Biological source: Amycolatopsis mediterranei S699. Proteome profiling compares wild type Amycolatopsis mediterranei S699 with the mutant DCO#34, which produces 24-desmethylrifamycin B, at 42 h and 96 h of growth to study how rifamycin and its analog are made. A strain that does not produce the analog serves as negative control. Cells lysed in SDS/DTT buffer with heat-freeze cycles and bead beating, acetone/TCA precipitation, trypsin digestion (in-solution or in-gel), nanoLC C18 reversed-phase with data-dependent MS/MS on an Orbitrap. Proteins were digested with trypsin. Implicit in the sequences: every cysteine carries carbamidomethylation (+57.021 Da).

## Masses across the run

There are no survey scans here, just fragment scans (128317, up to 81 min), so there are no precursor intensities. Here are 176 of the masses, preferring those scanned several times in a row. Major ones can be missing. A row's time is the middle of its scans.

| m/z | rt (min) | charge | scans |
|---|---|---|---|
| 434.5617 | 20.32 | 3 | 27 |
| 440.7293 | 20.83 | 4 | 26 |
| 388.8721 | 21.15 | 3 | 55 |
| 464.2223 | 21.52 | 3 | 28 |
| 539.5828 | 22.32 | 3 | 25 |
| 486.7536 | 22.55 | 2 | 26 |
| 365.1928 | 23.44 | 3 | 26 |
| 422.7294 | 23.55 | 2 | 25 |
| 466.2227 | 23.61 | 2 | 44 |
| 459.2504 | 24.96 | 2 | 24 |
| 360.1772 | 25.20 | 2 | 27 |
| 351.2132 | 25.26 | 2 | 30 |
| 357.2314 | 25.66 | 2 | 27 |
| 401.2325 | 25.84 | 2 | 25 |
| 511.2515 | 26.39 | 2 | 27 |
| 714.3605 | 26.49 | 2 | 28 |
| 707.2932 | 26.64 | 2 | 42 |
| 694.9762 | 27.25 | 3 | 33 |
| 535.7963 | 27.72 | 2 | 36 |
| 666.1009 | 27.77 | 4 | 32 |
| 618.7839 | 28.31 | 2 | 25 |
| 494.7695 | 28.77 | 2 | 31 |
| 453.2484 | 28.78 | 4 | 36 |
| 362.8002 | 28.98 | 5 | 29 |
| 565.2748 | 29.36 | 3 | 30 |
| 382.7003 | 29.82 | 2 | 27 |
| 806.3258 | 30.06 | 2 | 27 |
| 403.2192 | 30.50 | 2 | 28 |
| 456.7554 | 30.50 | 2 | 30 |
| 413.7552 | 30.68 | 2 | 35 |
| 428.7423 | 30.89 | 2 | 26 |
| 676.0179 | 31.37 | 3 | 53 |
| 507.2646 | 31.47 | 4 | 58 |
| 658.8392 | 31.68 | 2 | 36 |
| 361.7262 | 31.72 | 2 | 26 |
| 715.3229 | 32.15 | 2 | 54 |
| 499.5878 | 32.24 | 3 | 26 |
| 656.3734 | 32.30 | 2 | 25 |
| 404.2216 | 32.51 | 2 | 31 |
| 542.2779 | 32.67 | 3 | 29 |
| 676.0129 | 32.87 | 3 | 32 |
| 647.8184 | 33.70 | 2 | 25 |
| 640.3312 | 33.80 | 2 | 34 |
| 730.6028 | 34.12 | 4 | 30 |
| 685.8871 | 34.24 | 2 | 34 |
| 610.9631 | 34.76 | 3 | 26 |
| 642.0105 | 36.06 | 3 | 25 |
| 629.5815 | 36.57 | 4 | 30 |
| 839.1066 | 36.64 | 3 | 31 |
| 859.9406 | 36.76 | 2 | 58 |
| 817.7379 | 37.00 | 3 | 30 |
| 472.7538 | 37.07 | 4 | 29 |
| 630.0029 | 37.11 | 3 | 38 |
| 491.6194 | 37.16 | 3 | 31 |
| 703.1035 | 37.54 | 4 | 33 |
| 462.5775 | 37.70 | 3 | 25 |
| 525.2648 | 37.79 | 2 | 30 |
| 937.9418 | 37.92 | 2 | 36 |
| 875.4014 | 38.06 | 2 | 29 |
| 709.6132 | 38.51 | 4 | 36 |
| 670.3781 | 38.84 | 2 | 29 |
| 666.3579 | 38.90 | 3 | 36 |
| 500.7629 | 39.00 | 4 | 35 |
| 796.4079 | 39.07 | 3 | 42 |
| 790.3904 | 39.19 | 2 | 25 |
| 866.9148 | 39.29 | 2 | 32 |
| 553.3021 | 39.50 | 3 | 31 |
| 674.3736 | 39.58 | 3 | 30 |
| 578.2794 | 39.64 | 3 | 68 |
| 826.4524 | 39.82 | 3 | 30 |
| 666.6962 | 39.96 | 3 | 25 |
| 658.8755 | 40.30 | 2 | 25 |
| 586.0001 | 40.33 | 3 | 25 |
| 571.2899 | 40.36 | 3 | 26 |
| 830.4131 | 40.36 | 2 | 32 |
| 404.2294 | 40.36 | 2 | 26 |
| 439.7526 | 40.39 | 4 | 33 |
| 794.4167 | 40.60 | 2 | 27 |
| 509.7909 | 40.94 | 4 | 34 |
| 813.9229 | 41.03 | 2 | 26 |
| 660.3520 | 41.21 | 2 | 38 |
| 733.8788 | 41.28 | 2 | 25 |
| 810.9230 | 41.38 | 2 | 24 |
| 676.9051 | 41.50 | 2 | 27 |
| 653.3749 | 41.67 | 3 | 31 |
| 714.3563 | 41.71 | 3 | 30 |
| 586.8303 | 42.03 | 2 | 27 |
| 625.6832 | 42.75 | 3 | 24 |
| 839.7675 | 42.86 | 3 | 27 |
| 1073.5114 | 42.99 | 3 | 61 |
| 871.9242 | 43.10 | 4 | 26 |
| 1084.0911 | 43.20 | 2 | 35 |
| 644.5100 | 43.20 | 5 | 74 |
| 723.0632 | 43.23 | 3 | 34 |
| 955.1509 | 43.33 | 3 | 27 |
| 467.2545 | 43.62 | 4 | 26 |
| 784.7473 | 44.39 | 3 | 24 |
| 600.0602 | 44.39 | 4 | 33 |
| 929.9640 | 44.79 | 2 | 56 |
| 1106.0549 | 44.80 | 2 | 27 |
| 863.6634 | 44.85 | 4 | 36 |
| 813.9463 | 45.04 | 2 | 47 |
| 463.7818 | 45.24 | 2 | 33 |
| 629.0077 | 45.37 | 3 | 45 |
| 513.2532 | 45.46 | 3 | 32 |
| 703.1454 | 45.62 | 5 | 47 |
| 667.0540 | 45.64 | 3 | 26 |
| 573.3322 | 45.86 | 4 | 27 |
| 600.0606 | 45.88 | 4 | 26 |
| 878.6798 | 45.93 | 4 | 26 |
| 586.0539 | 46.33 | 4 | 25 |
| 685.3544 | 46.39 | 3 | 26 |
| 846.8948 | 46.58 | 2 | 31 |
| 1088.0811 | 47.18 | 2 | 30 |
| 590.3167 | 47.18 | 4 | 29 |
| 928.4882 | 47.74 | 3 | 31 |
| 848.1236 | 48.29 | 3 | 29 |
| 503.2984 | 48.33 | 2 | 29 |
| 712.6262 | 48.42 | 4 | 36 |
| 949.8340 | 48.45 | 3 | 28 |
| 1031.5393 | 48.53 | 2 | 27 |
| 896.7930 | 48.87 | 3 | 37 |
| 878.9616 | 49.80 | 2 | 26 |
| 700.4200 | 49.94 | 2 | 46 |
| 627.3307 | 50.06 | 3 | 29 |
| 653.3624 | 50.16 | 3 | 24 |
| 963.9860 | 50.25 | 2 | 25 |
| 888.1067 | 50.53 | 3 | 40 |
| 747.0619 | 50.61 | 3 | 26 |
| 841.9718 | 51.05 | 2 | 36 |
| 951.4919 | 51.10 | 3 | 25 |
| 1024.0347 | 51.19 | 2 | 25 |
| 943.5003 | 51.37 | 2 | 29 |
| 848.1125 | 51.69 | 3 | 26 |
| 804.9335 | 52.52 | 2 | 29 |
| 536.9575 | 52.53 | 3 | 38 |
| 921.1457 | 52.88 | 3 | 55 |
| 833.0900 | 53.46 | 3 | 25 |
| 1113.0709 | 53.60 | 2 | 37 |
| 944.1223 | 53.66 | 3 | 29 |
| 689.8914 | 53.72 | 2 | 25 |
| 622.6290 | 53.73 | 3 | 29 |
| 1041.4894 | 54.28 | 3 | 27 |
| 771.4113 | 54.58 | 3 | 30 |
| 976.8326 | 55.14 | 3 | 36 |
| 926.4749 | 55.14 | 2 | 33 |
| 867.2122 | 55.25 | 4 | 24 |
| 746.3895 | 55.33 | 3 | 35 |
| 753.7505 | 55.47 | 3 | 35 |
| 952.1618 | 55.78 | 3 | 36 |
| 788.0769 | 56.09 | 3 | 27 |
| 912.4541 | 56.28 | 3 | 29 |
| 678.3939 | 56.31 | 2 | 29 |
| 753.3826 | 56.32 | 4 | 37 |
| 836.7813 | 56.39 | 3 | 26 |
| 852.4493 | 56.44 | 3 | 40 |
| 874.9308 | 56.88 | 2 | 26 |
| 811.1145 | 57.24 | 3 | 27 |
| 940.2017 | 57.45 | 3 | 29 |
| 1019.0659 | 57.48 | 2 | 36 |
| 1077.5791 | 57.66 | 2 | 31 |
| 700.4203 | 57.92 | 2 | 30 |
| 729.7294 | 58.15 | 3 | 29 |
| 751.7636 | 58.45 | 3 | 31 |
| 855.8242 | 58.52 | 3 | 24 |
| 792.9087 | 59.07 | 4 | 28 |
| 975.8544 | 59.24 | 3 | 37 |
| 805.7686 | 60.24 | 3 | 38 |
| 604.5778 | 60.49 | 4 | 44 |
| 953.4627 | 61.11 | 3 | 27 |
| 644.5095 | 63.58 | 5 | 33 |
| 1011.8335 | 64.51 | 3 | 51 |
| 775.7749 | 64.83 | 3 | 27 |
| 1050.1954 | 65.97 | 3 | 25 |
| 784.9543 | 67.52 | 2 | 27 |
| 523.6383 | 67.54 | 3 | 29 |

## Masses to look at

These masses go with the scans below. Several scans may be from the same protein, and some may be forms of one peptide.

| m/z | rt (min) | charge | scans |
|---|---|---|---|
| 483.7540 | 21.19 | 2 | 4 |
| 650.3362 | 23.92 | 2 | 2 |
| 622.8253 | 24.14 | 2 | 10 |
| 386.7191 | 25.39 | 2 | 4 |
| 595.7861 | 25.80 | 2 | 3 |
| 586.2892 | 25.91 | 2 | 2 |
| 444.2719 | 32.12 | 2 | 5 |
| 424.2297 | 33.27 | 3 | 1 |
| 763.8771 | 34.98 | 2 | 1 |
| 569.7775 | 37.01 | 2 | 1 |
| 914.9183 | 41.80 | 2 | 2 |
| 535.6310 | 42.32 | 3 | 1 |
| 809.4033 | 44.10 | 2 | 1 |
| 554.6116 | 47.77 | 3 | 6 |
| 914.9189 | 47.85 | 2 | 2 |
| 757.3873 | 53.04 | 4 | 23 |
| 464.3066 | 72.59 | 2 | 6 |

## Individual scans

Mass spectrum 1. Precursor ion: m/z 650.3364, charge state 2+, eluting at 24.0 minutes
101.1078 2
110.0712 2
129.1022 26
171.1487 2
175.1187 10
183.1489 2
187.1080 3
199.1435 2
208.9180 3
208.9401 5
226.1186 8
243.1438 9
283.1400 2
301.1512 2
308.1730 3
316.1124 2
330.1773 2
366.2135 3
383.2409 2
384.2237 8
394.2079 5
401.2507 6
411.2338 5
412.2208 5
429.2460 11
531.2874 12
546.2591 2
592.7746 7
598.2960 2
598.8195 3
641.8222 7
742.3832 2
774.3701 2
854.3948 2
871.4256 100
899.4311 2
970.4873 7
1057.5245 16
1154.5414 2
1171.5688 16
Fragment annotation:
ion	m/z
y1 +R	175.1187
y4 +NIE	531.2874
y6 +QD	774.3701
y7 +P	871.4256
y8 +V	970.4873
y9 +S	1057.5245
y10 +N	1171.5688
b2 +KN	243.1438
b3 +S	330.1773
b4 +V	429.2460
y7-NH3	854.3948
y10-NH3	1154.5414
b2-NH3	226.1186
b4-H2O	411.2338
b4-NH3	412.2208
a1	101.1078
a4	401.2507
precursor-NH3++	641.8222
internal SV	187.1080
internal NSV-H2O	283.1400
internal NSV	301.1512
Top candidate: KNSVPQDNIER (very high)
Source protein: Probable transcriptional regulatory protein RAM_27020 (RAM_27020, A0A9R0P080)

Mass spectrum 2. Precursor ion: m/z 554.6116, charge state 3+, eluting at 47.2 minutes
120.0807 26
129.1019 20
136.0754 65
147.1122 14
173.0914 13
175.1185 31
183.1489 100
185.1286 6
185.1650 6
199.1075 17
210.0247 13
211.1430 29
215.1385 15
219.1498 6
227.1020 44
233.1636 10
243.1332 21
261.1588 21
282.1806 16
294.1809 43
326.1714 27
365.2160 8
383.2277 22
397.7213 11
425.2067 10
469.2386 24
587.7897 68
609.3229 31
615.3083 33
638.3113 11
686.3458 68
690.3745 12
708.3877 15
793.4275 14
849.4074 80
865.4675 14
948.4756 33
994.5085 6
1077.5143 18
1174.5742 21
Fragment annotation: no ion series assigned
Top candidate: no reliable match

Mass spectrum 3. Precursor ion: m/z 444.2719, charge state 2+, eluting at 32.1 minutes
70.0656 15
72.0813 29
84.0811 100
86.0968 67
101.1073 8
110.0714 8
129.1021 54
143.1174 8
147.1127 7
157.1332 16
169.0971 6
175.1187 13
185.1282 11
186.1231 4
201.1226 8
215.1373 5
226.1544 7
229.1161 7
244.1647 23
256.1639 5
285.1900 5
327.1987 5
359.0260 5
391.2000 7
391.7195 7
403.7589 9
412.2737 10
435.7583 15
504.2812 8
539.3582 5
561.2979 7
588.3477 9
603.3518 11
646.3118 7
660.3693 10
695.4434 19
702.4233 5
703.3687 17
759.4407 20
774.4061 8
Fragment annotation:
ion	m/z
y1 +K	147.1127
y2 +P	244.1647
y3 +M[Oxidation]	391.2000
y4 +I	504.2812
y5 +V	603.3518
y6 +V	702.4233
y7 +G	759.4407
b2 +KG	186.1231
b3 +V	285.1900
y1-H2O	129.1021
y2-H2O	226.1544
y3-CH4SO	327.1987
y7-CH4SO	695.4434
b2-NH3	169.0971
a1	101.1073
precursor-CH4SO++	412.2737
precursor-NH3++	435.7583
internal GVV	256.1639
P immonium	70.0656
V immonium	72.0813
K-NH3 immonium	84.0811
L/I immonium	86.0968
Top candidate: KGVVIM[Oxidation]PK (very high)
Source protein: Probable transcriptional regulatory protein RAM_27020 (RAM_27020, A0A9R0P080)

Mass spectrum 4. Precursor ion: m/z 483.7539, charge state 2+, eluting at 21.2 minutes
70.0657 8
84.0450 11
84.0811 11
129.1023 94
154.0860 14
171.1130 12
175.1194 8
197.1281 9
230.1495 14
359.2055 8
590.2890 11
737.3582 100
Fragment annotation:
ion	m/z
y1 +R	175.1194
y5	590.2890
y6 +F	737.3582
b2 +KT	230.1495
b3-H2O	359.2055
K-NH3 immonium	84.0811
Top candidate: KTFVNDSR (high); else TKFEATNR (very low)
The evidence is split between these peptides.
Source protein: Serine/threonine protein kinase (RAM_21985, A0A9R0NYD9)

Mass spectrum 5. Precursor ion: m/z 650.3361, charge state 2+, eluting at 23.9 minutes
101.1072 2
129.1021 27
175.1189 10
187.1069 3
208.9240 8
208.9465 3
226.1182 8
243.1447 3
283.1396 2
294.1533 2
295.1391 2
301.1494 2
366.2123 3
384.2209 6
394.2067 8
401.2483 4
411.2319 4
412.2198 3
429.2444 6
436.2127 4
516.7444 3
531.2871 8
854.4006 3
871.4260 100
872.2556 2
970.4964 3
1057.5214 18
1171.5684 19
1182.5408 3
Same precursor as scan 1 and at about the same time. Shared peaks include that scan's b2, b4, y1, y4, y7, y8, y9 and y10.
Fragment annotation:
ion	m/z
y1 +R	175.1189
y4 +NIE	531.2871
y7 +PQD	871.4260
y7++	436.2127
y8 +V	970.4964
y9 +S	1057.5214
y10 +N	1171.5684
b2 +KN	243.1447
b4 +SV	429.2444
y7-NH3	854.4006
b2-NH3	226.1182
b4-H2O	411.2319
b4-NH3	412.2198
a1	101.1072
a4	401.2483
internal SV	187.1069
internal NSV-H2O	283.1396
internal NSV	301.1494
Top candidate: KNSVPQDNIER (very high)
Source protein: Probable transcriptional regulatory protein RAM_27020 (RAM_27020, A0A9R0P080)

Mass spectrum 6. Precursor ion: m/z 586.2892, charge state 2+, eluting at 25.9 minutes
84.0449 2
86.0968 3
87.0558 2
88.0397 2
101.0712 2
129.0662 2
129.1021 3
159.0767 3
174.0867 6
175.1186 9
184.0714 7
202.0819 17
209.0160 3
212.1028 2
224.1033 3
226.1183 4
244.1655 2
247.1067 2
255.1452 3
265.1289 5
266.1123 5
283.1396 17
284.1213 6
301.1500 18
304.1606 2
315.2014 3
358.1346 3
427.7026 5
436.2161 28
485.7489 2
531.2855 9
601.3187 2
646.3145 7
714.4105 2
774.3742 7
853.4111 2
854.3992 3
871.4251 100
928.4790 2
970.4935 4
Compared with scan 5, this peptide measures about 128.09 Da lighter. Shared peaks include scan 5's y1, y4, y7, y7++ and y8. Moved by the same mass: that scan's b4 to 301.1500 (b3 here).
Fragment annotation:
ion	m/z
y1 +R	175.1186
y2 +E	304.1606
y4 +NI	531.2855
y5 +D	646.3145
y6 +Q	774.3742
y7 +P	871.4251
y7++	436.2161
y8 +V	970.4935
y8++	485.7489
b2 +NS	202.0819
b3 +V	301.1500
y7-H2O	853.4111
y7-NH3	854.3992
y7-NH3++	427.7026
b2-H2O	184.0714
b3-H2O	283.1396
b3-NH3	284.1213
a1	87.0558
a2	174.0867
internal PQ	226.1183
internal QDN	358.1346
E-H2O immonium	84.0449
L/I immonium	86.0968
D immonium	88.0397
Q immonium	101.0712
Top candidate: NSVPQDNIER (very high)
Source protein: Probable transcriptional regulatory protein RAM_27020 (RAM_27020, A0A9R0P080)

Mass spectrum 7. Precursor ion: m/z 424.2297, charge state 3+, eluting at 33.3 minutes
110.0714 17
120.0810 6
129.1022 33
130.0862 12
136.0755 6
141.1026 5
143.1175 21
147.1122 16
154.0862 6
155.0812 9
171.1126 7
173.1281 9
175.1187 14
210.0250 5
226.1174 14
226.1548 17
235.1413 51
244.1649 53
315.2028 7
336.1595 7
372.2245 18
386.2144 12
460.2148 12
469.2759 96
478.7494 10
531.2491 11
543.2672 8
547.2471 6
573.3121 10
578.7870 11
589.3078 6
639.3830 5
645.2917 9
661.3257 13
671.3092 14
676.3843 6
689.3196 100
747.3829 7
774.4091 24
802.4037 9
Fragment annotation: no ion series assigned
Top candidate: unknown

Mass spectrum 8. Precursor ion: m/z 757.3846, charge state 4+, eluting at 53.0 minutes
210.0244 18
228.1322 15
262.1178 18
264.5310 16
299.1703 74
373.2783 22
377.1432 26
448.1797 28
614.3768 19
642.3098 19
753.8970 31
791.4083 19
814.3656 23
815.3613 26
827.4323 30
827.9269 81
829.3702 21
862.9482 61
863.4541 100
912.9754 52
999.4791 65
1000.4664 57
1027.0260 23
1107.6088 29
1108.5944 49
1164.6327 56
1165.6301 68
Fragment annotation: no ion series assigned
Top candidate: unassigned

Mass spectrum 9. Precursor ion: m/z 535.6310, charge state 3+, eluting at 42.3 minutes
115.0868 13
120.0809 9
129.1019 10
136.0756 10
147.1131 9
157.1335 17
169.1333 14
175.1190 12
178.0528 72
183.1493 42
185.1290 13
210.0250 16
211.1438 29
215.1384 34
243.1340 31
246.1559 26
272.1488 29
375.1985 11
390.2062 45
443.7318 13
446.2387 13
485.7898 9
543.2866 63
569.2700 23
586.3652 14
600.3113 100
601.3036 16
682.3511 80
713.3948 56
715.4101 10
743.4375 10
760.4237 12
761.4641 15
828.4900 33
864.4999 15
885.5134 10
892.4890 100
Fragment annotation:
ion	m/z
y1 +R	175.1190
y2 +A	246.1559
y3 +E	375.1985
y4 +A	446.2387
y5 +P	543.2866
y5++	272.1488
y6 +G	600.3113
y7 +L	713.3948
b5	569.2700
b6 +L	682.3511
b7++ +P	390.2062
b8 +L	892.4890
a8	864.4999
internal LP-CO	183.1493
internal LP	211.1438
internal EL-CO	215.1384
internal EL	243.1340
Top candidate: ADRPELPLLGPAEAR (very high)
Source protein: Hercynine oxygenase (egtB, A0A9R0NZJ7)

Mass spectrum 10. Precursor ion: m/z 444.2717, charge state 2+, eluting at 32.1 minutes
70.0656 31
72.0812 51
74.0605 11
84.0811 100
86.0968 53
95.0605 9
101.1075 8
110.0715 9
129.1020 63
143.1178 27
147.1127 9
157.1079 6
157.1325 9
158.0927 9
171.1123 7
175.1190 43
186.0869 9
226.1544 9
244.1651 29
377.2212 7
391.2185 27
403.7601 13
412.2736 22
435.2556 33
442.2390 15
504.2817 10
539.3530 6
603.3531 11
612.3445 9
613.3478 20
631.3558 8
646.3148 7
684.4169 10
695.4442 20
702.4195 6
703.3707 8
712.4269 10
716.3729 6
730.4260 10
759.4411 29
Same precursor as scan 3 and at about the same time. The peaks in common include scan 3's y1, y2, y4, y5, y6 and y7.
Fragment annotation:
ion	m/z
y1 +K	147.1127
y2 +P	244.1651
y4 +IM[Oxidation]	504.2817
y5 +V	603.3531
y6 +V	702.4195
y7 +G	759.4411
y1-H2O	129.1020
y2-H2O	226.1544
y5-CH4SO	539.3530
y7-CH4SO	695.4442
a1	101.1075
precursor-CH4SO++	412.2736
P immonium	70.0656
V immonium	72.0812
K-NH3 immonium	84.0811
L/I immonium	86.0968
Top candidate: KGVVIM[Oxidation]PK (very high)
Source protein: Probable transcriptional regulatory protein RAM_27020 (RAM_27020, A0A9R0P080)

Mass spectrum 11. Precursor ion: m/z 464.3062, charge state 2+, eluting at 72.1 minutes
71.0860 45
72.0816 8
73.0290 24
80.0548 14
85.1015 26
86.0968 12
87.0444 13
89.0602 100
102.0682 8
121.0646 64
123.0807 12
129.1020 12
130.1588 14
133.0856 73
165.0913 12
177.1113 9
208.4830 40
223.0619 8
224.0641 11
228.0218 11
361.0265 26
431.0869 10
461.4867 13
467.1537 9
Fragment annotation: no ion series assigned
Top candidate: not identified

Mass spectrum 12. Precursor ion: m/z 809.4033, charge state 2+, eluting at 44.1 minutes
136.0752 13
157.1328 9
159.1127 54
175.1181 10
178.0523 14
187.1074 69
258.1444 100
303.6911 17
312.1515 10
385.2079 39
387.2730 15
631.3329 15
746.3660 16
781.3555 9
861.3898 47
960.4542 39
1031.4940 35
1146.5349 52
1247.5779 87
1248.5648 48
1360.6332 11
Fragment annotation:
ion	m/z
y1 +R	175.1181
y3 +LV	387.2730
y5 +ED	631.3329
y6 +D	746.3660
y7 +D	861.3898
y8 +V	960.4542
y9 +A	1031.4940
y10 +D	1146.5349
y11 +T	1247.5779
y12 +L	1360.6332
b2 +SV	187.1074
b3 +A	258.1444
a2	159.1127
Top candidate: SVALTDAVDDEDLVR (very high)
Source protein: Hercynine oxygenase (egtB, A0A9R0NZJ7)

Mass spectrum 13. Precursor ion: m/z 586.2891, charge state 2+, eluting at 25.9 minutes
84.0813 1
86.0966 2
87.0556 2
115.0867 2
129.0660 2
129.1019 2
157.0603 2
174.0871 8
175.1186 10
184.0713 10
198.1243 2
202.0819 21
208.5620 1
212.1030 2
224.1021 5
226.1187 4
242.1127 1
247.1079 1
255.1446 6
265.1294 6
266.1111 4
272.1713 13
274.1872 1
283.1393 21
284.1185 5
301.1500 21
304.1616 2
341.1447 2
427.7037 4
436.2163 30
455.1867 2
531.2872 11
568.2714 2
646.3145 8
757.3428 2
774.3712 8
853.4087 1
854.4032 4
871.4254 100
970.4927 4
Same precursor as scan 6 and at about the same time. The peaks in common include that scan's y1, y2, y4, y5, y6, y7, y7++ and y8.
Fragment annotation:
ion	m/z
y1 +R	175.1186
y2 +E	304.1616
y4 +NI	531.2872
y5 +D	646.3145
y6 +Q	774.3712
y7 +P	871.4254
y7++	436.2163
y8 +V	970.4927
b2 +NS	202.0819
b3 +V	301.1500
y6-NH3	757.3428
y7-H2O	853.4087
y7-NH3	854.4032
y7-NH3++	427.7037
b2-H2O	184.0713
b3-H2O	283.1393
a1	87.0556
a2	174.0871
internal PQ-CO	198.1243
internal PQ	226.1187
internal PQD	341.1447
internal PQDN	455.1867
internal PQDNI	568.2714
L/I immonium	86.0966
Top candidate: NSVPQDNIER (very high)
Source protein: Probable transcriptional regulatory protein RAM_27020 (RAM_27020, A0A9R0P080)

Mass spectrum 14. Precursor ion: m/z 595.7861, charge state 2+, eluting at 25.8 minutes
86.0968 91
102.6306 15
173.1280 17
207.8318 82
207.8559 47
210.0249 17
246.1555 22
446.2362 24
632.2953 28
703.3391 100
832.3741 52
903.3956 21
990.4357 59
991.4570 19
Fragment annotation:
ion	m/z
y2 +AR	246.1555
y4 +AE	446.2362
y6 +AD	632.2953
y7 +A	703.3391
y8 +E	832.3741
y10 +SA	990.4357
a2	173.1280
L/I immonium	86.0968
Top candidate: LSSAEAADAEAR (very high)
Source protein: Nuclease SbcCD subunit C (RAM_08715, A0A9R0NT68)

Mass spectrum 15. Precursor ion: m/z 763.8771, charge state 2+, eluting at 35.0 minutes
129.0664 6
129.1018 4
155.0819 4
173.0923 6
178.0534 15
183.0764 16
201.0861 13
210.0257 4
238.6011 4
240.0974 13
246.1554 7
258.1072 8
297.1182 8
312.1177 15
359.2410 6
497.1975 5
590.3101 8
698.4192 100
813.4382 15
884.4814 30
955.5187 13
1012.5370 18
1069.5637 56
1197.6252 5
Fragment annotation:
ion	m/z
y2 +AR	246.1554
y3 +L	359.2410
y6 +PEL	698.4192
y7 +D	813.4382
y8 +A	884.4814
y9 +A	955.5187
y10 +G	1012.5370
y11 +G	1069.5637
y12 +Q	1197.6252
b2 +EA	201.0861
y12-H2O++	590.3101
b2-H2O	183.0764
b3-H2O	312.1177
b5-H2O	497.1975
a2	173.0923
internal GA	129.0664
internal EQ-H2O	240.0974
internal EQ	258.1072
Top candidate: EAEQGGAADPELLAR (very high)
Source protein: TetR family transcriptional regulator (RAM_14965, A0A9R0NVP2)

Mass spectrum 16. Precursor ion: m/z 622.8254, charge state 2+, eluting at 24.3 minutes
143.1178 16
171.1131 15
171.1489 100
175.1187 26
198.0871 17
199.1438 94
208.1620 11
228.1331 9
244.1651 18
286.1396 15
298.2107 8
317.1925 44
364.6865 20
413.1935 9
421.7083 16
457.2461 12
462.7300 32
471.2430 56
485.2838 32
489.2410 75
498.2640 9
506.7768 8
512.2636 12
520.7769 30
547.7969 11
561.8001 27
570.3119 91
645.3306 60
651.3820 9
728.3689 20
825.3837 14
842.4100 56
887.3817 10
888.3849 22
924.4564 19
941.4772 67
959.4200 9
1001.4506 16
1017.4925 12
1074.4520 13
Fragment annotation:
ion	m/z
y1 +R	175.1187
y3 +AA	317.1925
b5	570.3119
y8-H2O	728.3689
y8-H2O++	364.6865
Top candidate: RRDAADAATAAR (very low)
Source protein: Nuclease SbcCD subunit C (RAM_08715, A0A9R0NT68), if the peptide is right

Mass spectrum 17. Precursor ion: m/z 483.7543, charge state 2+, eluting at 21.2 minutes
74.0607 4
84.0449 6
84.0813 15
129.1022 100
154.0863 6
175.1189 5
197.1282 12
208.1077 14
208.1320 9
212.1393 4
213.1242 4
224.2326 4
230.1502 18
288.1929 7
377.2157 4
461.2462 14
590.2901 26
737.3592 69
Fragment annotation:
ion	m/z
y1 +R	175.1189
y4 +ATN	461.2462
y5 +E	590.2901
y6 +F	737.3592
b2 +TK	230.1502
b3 +F	377.2157
b2-H2O	212.1393
b2-NH3	213.1242
a1	74.0607
E-H2O immonium	84.0449
K-NH3 immonium	84.0813
Top candidate: TKFEATNR (moderate)
Source protein: DNA-directed RNA polymerase subunit beta' (rpoC, A0A9R0U633), if the peptide is right

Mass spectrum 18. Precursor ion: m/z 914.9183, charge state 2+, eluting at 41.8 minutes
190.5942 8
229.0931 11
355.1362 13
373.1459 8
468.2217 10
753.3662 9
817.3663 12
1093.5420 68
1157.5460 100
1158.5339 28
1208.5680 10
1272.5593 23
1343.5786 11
Fragment annotation:
ion	m/z
y6	817.3663
y10	1157.5460
y11 +D	1272.5593
y12 +A	1343.5786
b2 +NN	229.0931
b4 +GS	373.1459
y6-CH4SO	753.3662
y10-CH4SO	1093.5420
y11-CH4SO	1208.5680
b4-H2O	355.1362
b5-H2O	468.2217
Top candidate: NNGSLADPGSVAYM[Oxidation]FNR (high)
Source protein: Probable transcriptional regulatory protein RAM_27020 (RAM_27020, A0A9R0P080)

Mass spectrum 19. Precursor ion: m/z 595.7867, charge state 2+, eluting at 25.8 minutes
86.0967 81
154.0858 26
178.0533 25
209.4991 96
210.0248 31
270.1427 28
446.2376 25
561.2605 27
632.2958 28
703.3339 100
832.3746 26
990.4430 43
The same precursor as scan 14 and at about the same time. Recurring here: that scan's y4, y6, y7, y8 and y10.
Fragment annotation:
ion	m/z
y4	446.2376
y5 +D	561.2605
y6 +A	632.2958
y7 +A	703.3339
y8 +E	832.3746
y10 +SA	990.4430
b3-H2O	270.1427
L/I immonium	86.0967
Top candidate: LSSAEAADAEAR (very high)
Source protein: Nuclease SbcCD subunit C (RAM_08715, A0A9R0NT68)

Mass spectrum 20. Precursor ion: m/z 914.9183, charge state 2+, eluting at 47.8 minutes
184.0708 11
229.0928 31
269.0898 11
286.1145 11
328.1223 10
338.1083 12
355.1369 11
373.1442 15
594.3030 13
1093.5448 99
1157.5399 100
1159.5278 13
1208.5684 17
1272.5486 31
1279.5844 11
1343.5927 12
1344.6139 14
Same precursor as scan 18, but 6 min later. Recurring here: that scan's b2, b4, y10, y11 and y12.
Fragment annotation:
ion	m/z
y10	1157.5399
y11 +D	1272.5486
y12 +A	1343.5927
b2 +NN	229.0928
b3 +G	286.1145
b4 +S	373.1442
y10-CH4SO	1093.5448
y11-CH4SO	1208.5684
b3-NH3	269.0898
b4-H2O	355.1369
Top candidate: NNGSLADPGSVAYM[Oxidation]FNR (high)
Source protein: Probable transcriptional regulatory protein RAM_27020 (RAM_27020, A0A9R0P080)

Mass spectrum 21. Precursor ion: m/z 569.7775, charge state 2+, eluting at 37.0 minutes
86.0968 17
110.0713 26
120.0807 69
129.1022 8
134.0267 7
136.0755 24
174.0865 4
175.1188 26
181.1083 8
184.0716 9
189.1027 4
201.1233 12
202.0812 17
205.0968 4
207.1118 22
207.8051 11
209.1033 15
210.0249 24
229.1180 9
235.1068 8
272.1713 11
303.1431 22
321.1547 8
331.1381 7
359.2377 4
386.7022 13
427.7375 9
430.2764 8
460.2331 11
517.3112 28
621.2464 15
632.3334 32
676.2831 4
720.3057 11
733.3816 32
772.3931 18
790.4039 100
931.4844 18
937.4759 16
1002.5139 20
Fragment annotation:
ion	m/z
y1 +R	175.1188
y3 +AI	359.2377
y4 +A	430.2764
y5 +S	517.3112
y6 +D	632.3334
y7 +T	733.3816
y8 +G	790.4039
y9 +F	937.4759
b3 +GGS	202.0812
y8-H2O	772.3931
y8-H2O++	386.7022
y9-H2O++	460.2331
b3-H2O	184.0716
b4-H2O	331.1381
a3	174.0865
internal FG	205.0968
internal SF-CO	207.1118
internal SF	235.1068
L/I immonium	86.0968
F immonium	120.0807
Top candidate: GGSFGTDSAAIR (very high)
Source protein: Hercynine oxygenase (egtB, A0A9R0NZJ7)

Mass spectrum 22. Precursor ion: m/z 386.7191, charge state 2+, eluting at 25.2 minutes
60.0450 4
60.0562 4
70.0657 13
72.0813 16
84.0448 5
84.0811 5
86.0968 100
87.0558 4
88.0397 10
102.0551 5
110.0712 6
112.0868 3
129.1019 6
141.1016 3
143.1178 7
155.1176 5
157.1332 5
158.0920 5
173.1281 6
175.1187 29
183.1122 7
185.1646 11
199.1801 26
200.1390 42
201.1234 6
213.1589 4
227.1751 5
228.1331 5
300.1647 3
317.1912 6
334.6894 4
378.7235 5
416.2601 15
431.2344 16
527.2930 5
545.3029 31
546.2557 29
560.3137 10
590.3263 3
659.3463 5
Fragment annotation:
ion	m/z
y1 +R	175.1187
y3 +AA	317.1912
y4 +V	416.2601
y5 +E	545.3029
b2 +NI	228.1331
y1-NH3	158.0920
y3-NH3	300.1647
y5-H2O	527.2930
a1	87.0558
a2	200.1390
V immonium	72.0813
E-H2O immonium	84.0448
L/I immonium	86.0968
E immonium	102.0551
R-NH3 immonium	112.0868
Top candidate: NIEVAAR (moderate)
Source protein: Probable transcriptional regulatory protein RAM_27020 (RAM_27020, A0A9R0P080), if the peptide is right

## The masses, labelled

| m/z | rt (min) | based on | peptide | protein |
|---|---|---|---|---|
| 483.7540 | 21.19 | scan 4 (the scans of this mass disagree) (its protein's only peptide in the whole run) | KTFVNDSR | Serine/threonine protein kinase (A0A9R0NYD9) (rests on one peptide) |
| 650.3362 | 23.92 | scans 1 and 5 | KNSVPQDNIER | Probable transcriptional regulatory protein RAM_27020 (A0A9R0P080) |
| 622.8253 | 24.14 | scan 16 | RRDAADAATAAR (only a guess) | Nuclease SbcCD subunit C (A0A9R0NT68), if the peptide is right |
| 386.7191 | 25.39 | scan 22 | NIEVAAR (uncertain) | Probable transcriptional regulatory protein RAM_27020 (A0A9R0P080), if the peptide is right |
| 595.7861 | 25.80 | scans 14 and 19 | LSSAEAADAEAR | Nuclease SbcCD subunit C (A0A9R0NT68) |
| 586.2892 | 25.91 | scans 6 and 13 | NSVPQDNIER | Probable transcriptional regulatory protein RAM_27020 (A0A9R0P080) |
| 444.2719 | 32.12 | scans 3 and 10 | KGVVIM[Oxidation]PK | Probable transcriptional regulatory protein RAM_27020 (A0A9R0P080) |
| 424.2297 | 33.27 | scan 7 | unassigned | - |
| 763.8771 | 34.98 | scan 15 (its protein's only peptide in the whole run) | EAEQGGAADPELLAR | TetR family transcriptional regulator (A0A9R0NVP2) (rests on one peptide) |
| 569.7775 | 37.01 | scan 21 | GGSFGTDSAAIR | egtB |
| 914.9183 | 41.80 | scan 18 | NNGSLADPGSVAYM[Oxidation]FNR | Probable transcriptional regulatory protein RAM_27020 (A0A9R0P080) |
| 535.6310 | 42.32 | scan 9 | ADRPELPLLGPAEAR | egtB |
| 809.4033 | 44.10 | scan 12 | SVALTDAVDDEDLVR | egtB |
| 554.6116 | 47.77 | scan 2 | unassigned | - |
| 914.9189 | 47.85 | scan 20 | NNGSLADPGSVAYM[Oxidation]FNR | Probable transcriptional regulatory protein RAM_27020 (A0A9R0P080) |
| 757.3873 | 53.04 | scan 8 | unassigned | - |
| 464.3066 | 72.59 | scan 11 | unassigned | - |

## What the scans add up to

- Scans 1, 3, 5, 6, 10, 13, 18 and 20: 4 peptides of Probable transcriptional regulatory protein RAM_27020 (RAM_27020, A0A9R0P080). These scans cover residues 60-70 and 123-147 of its 251 residues. Scan 22 may belong here too.
- Scans 9, 12 and 21: 3 peptides of Hercynine oxygenase (egtB, A0A9R0NZJ7). These scans cover residues 29-43, 93-107 and 404-415 of its 445 residues.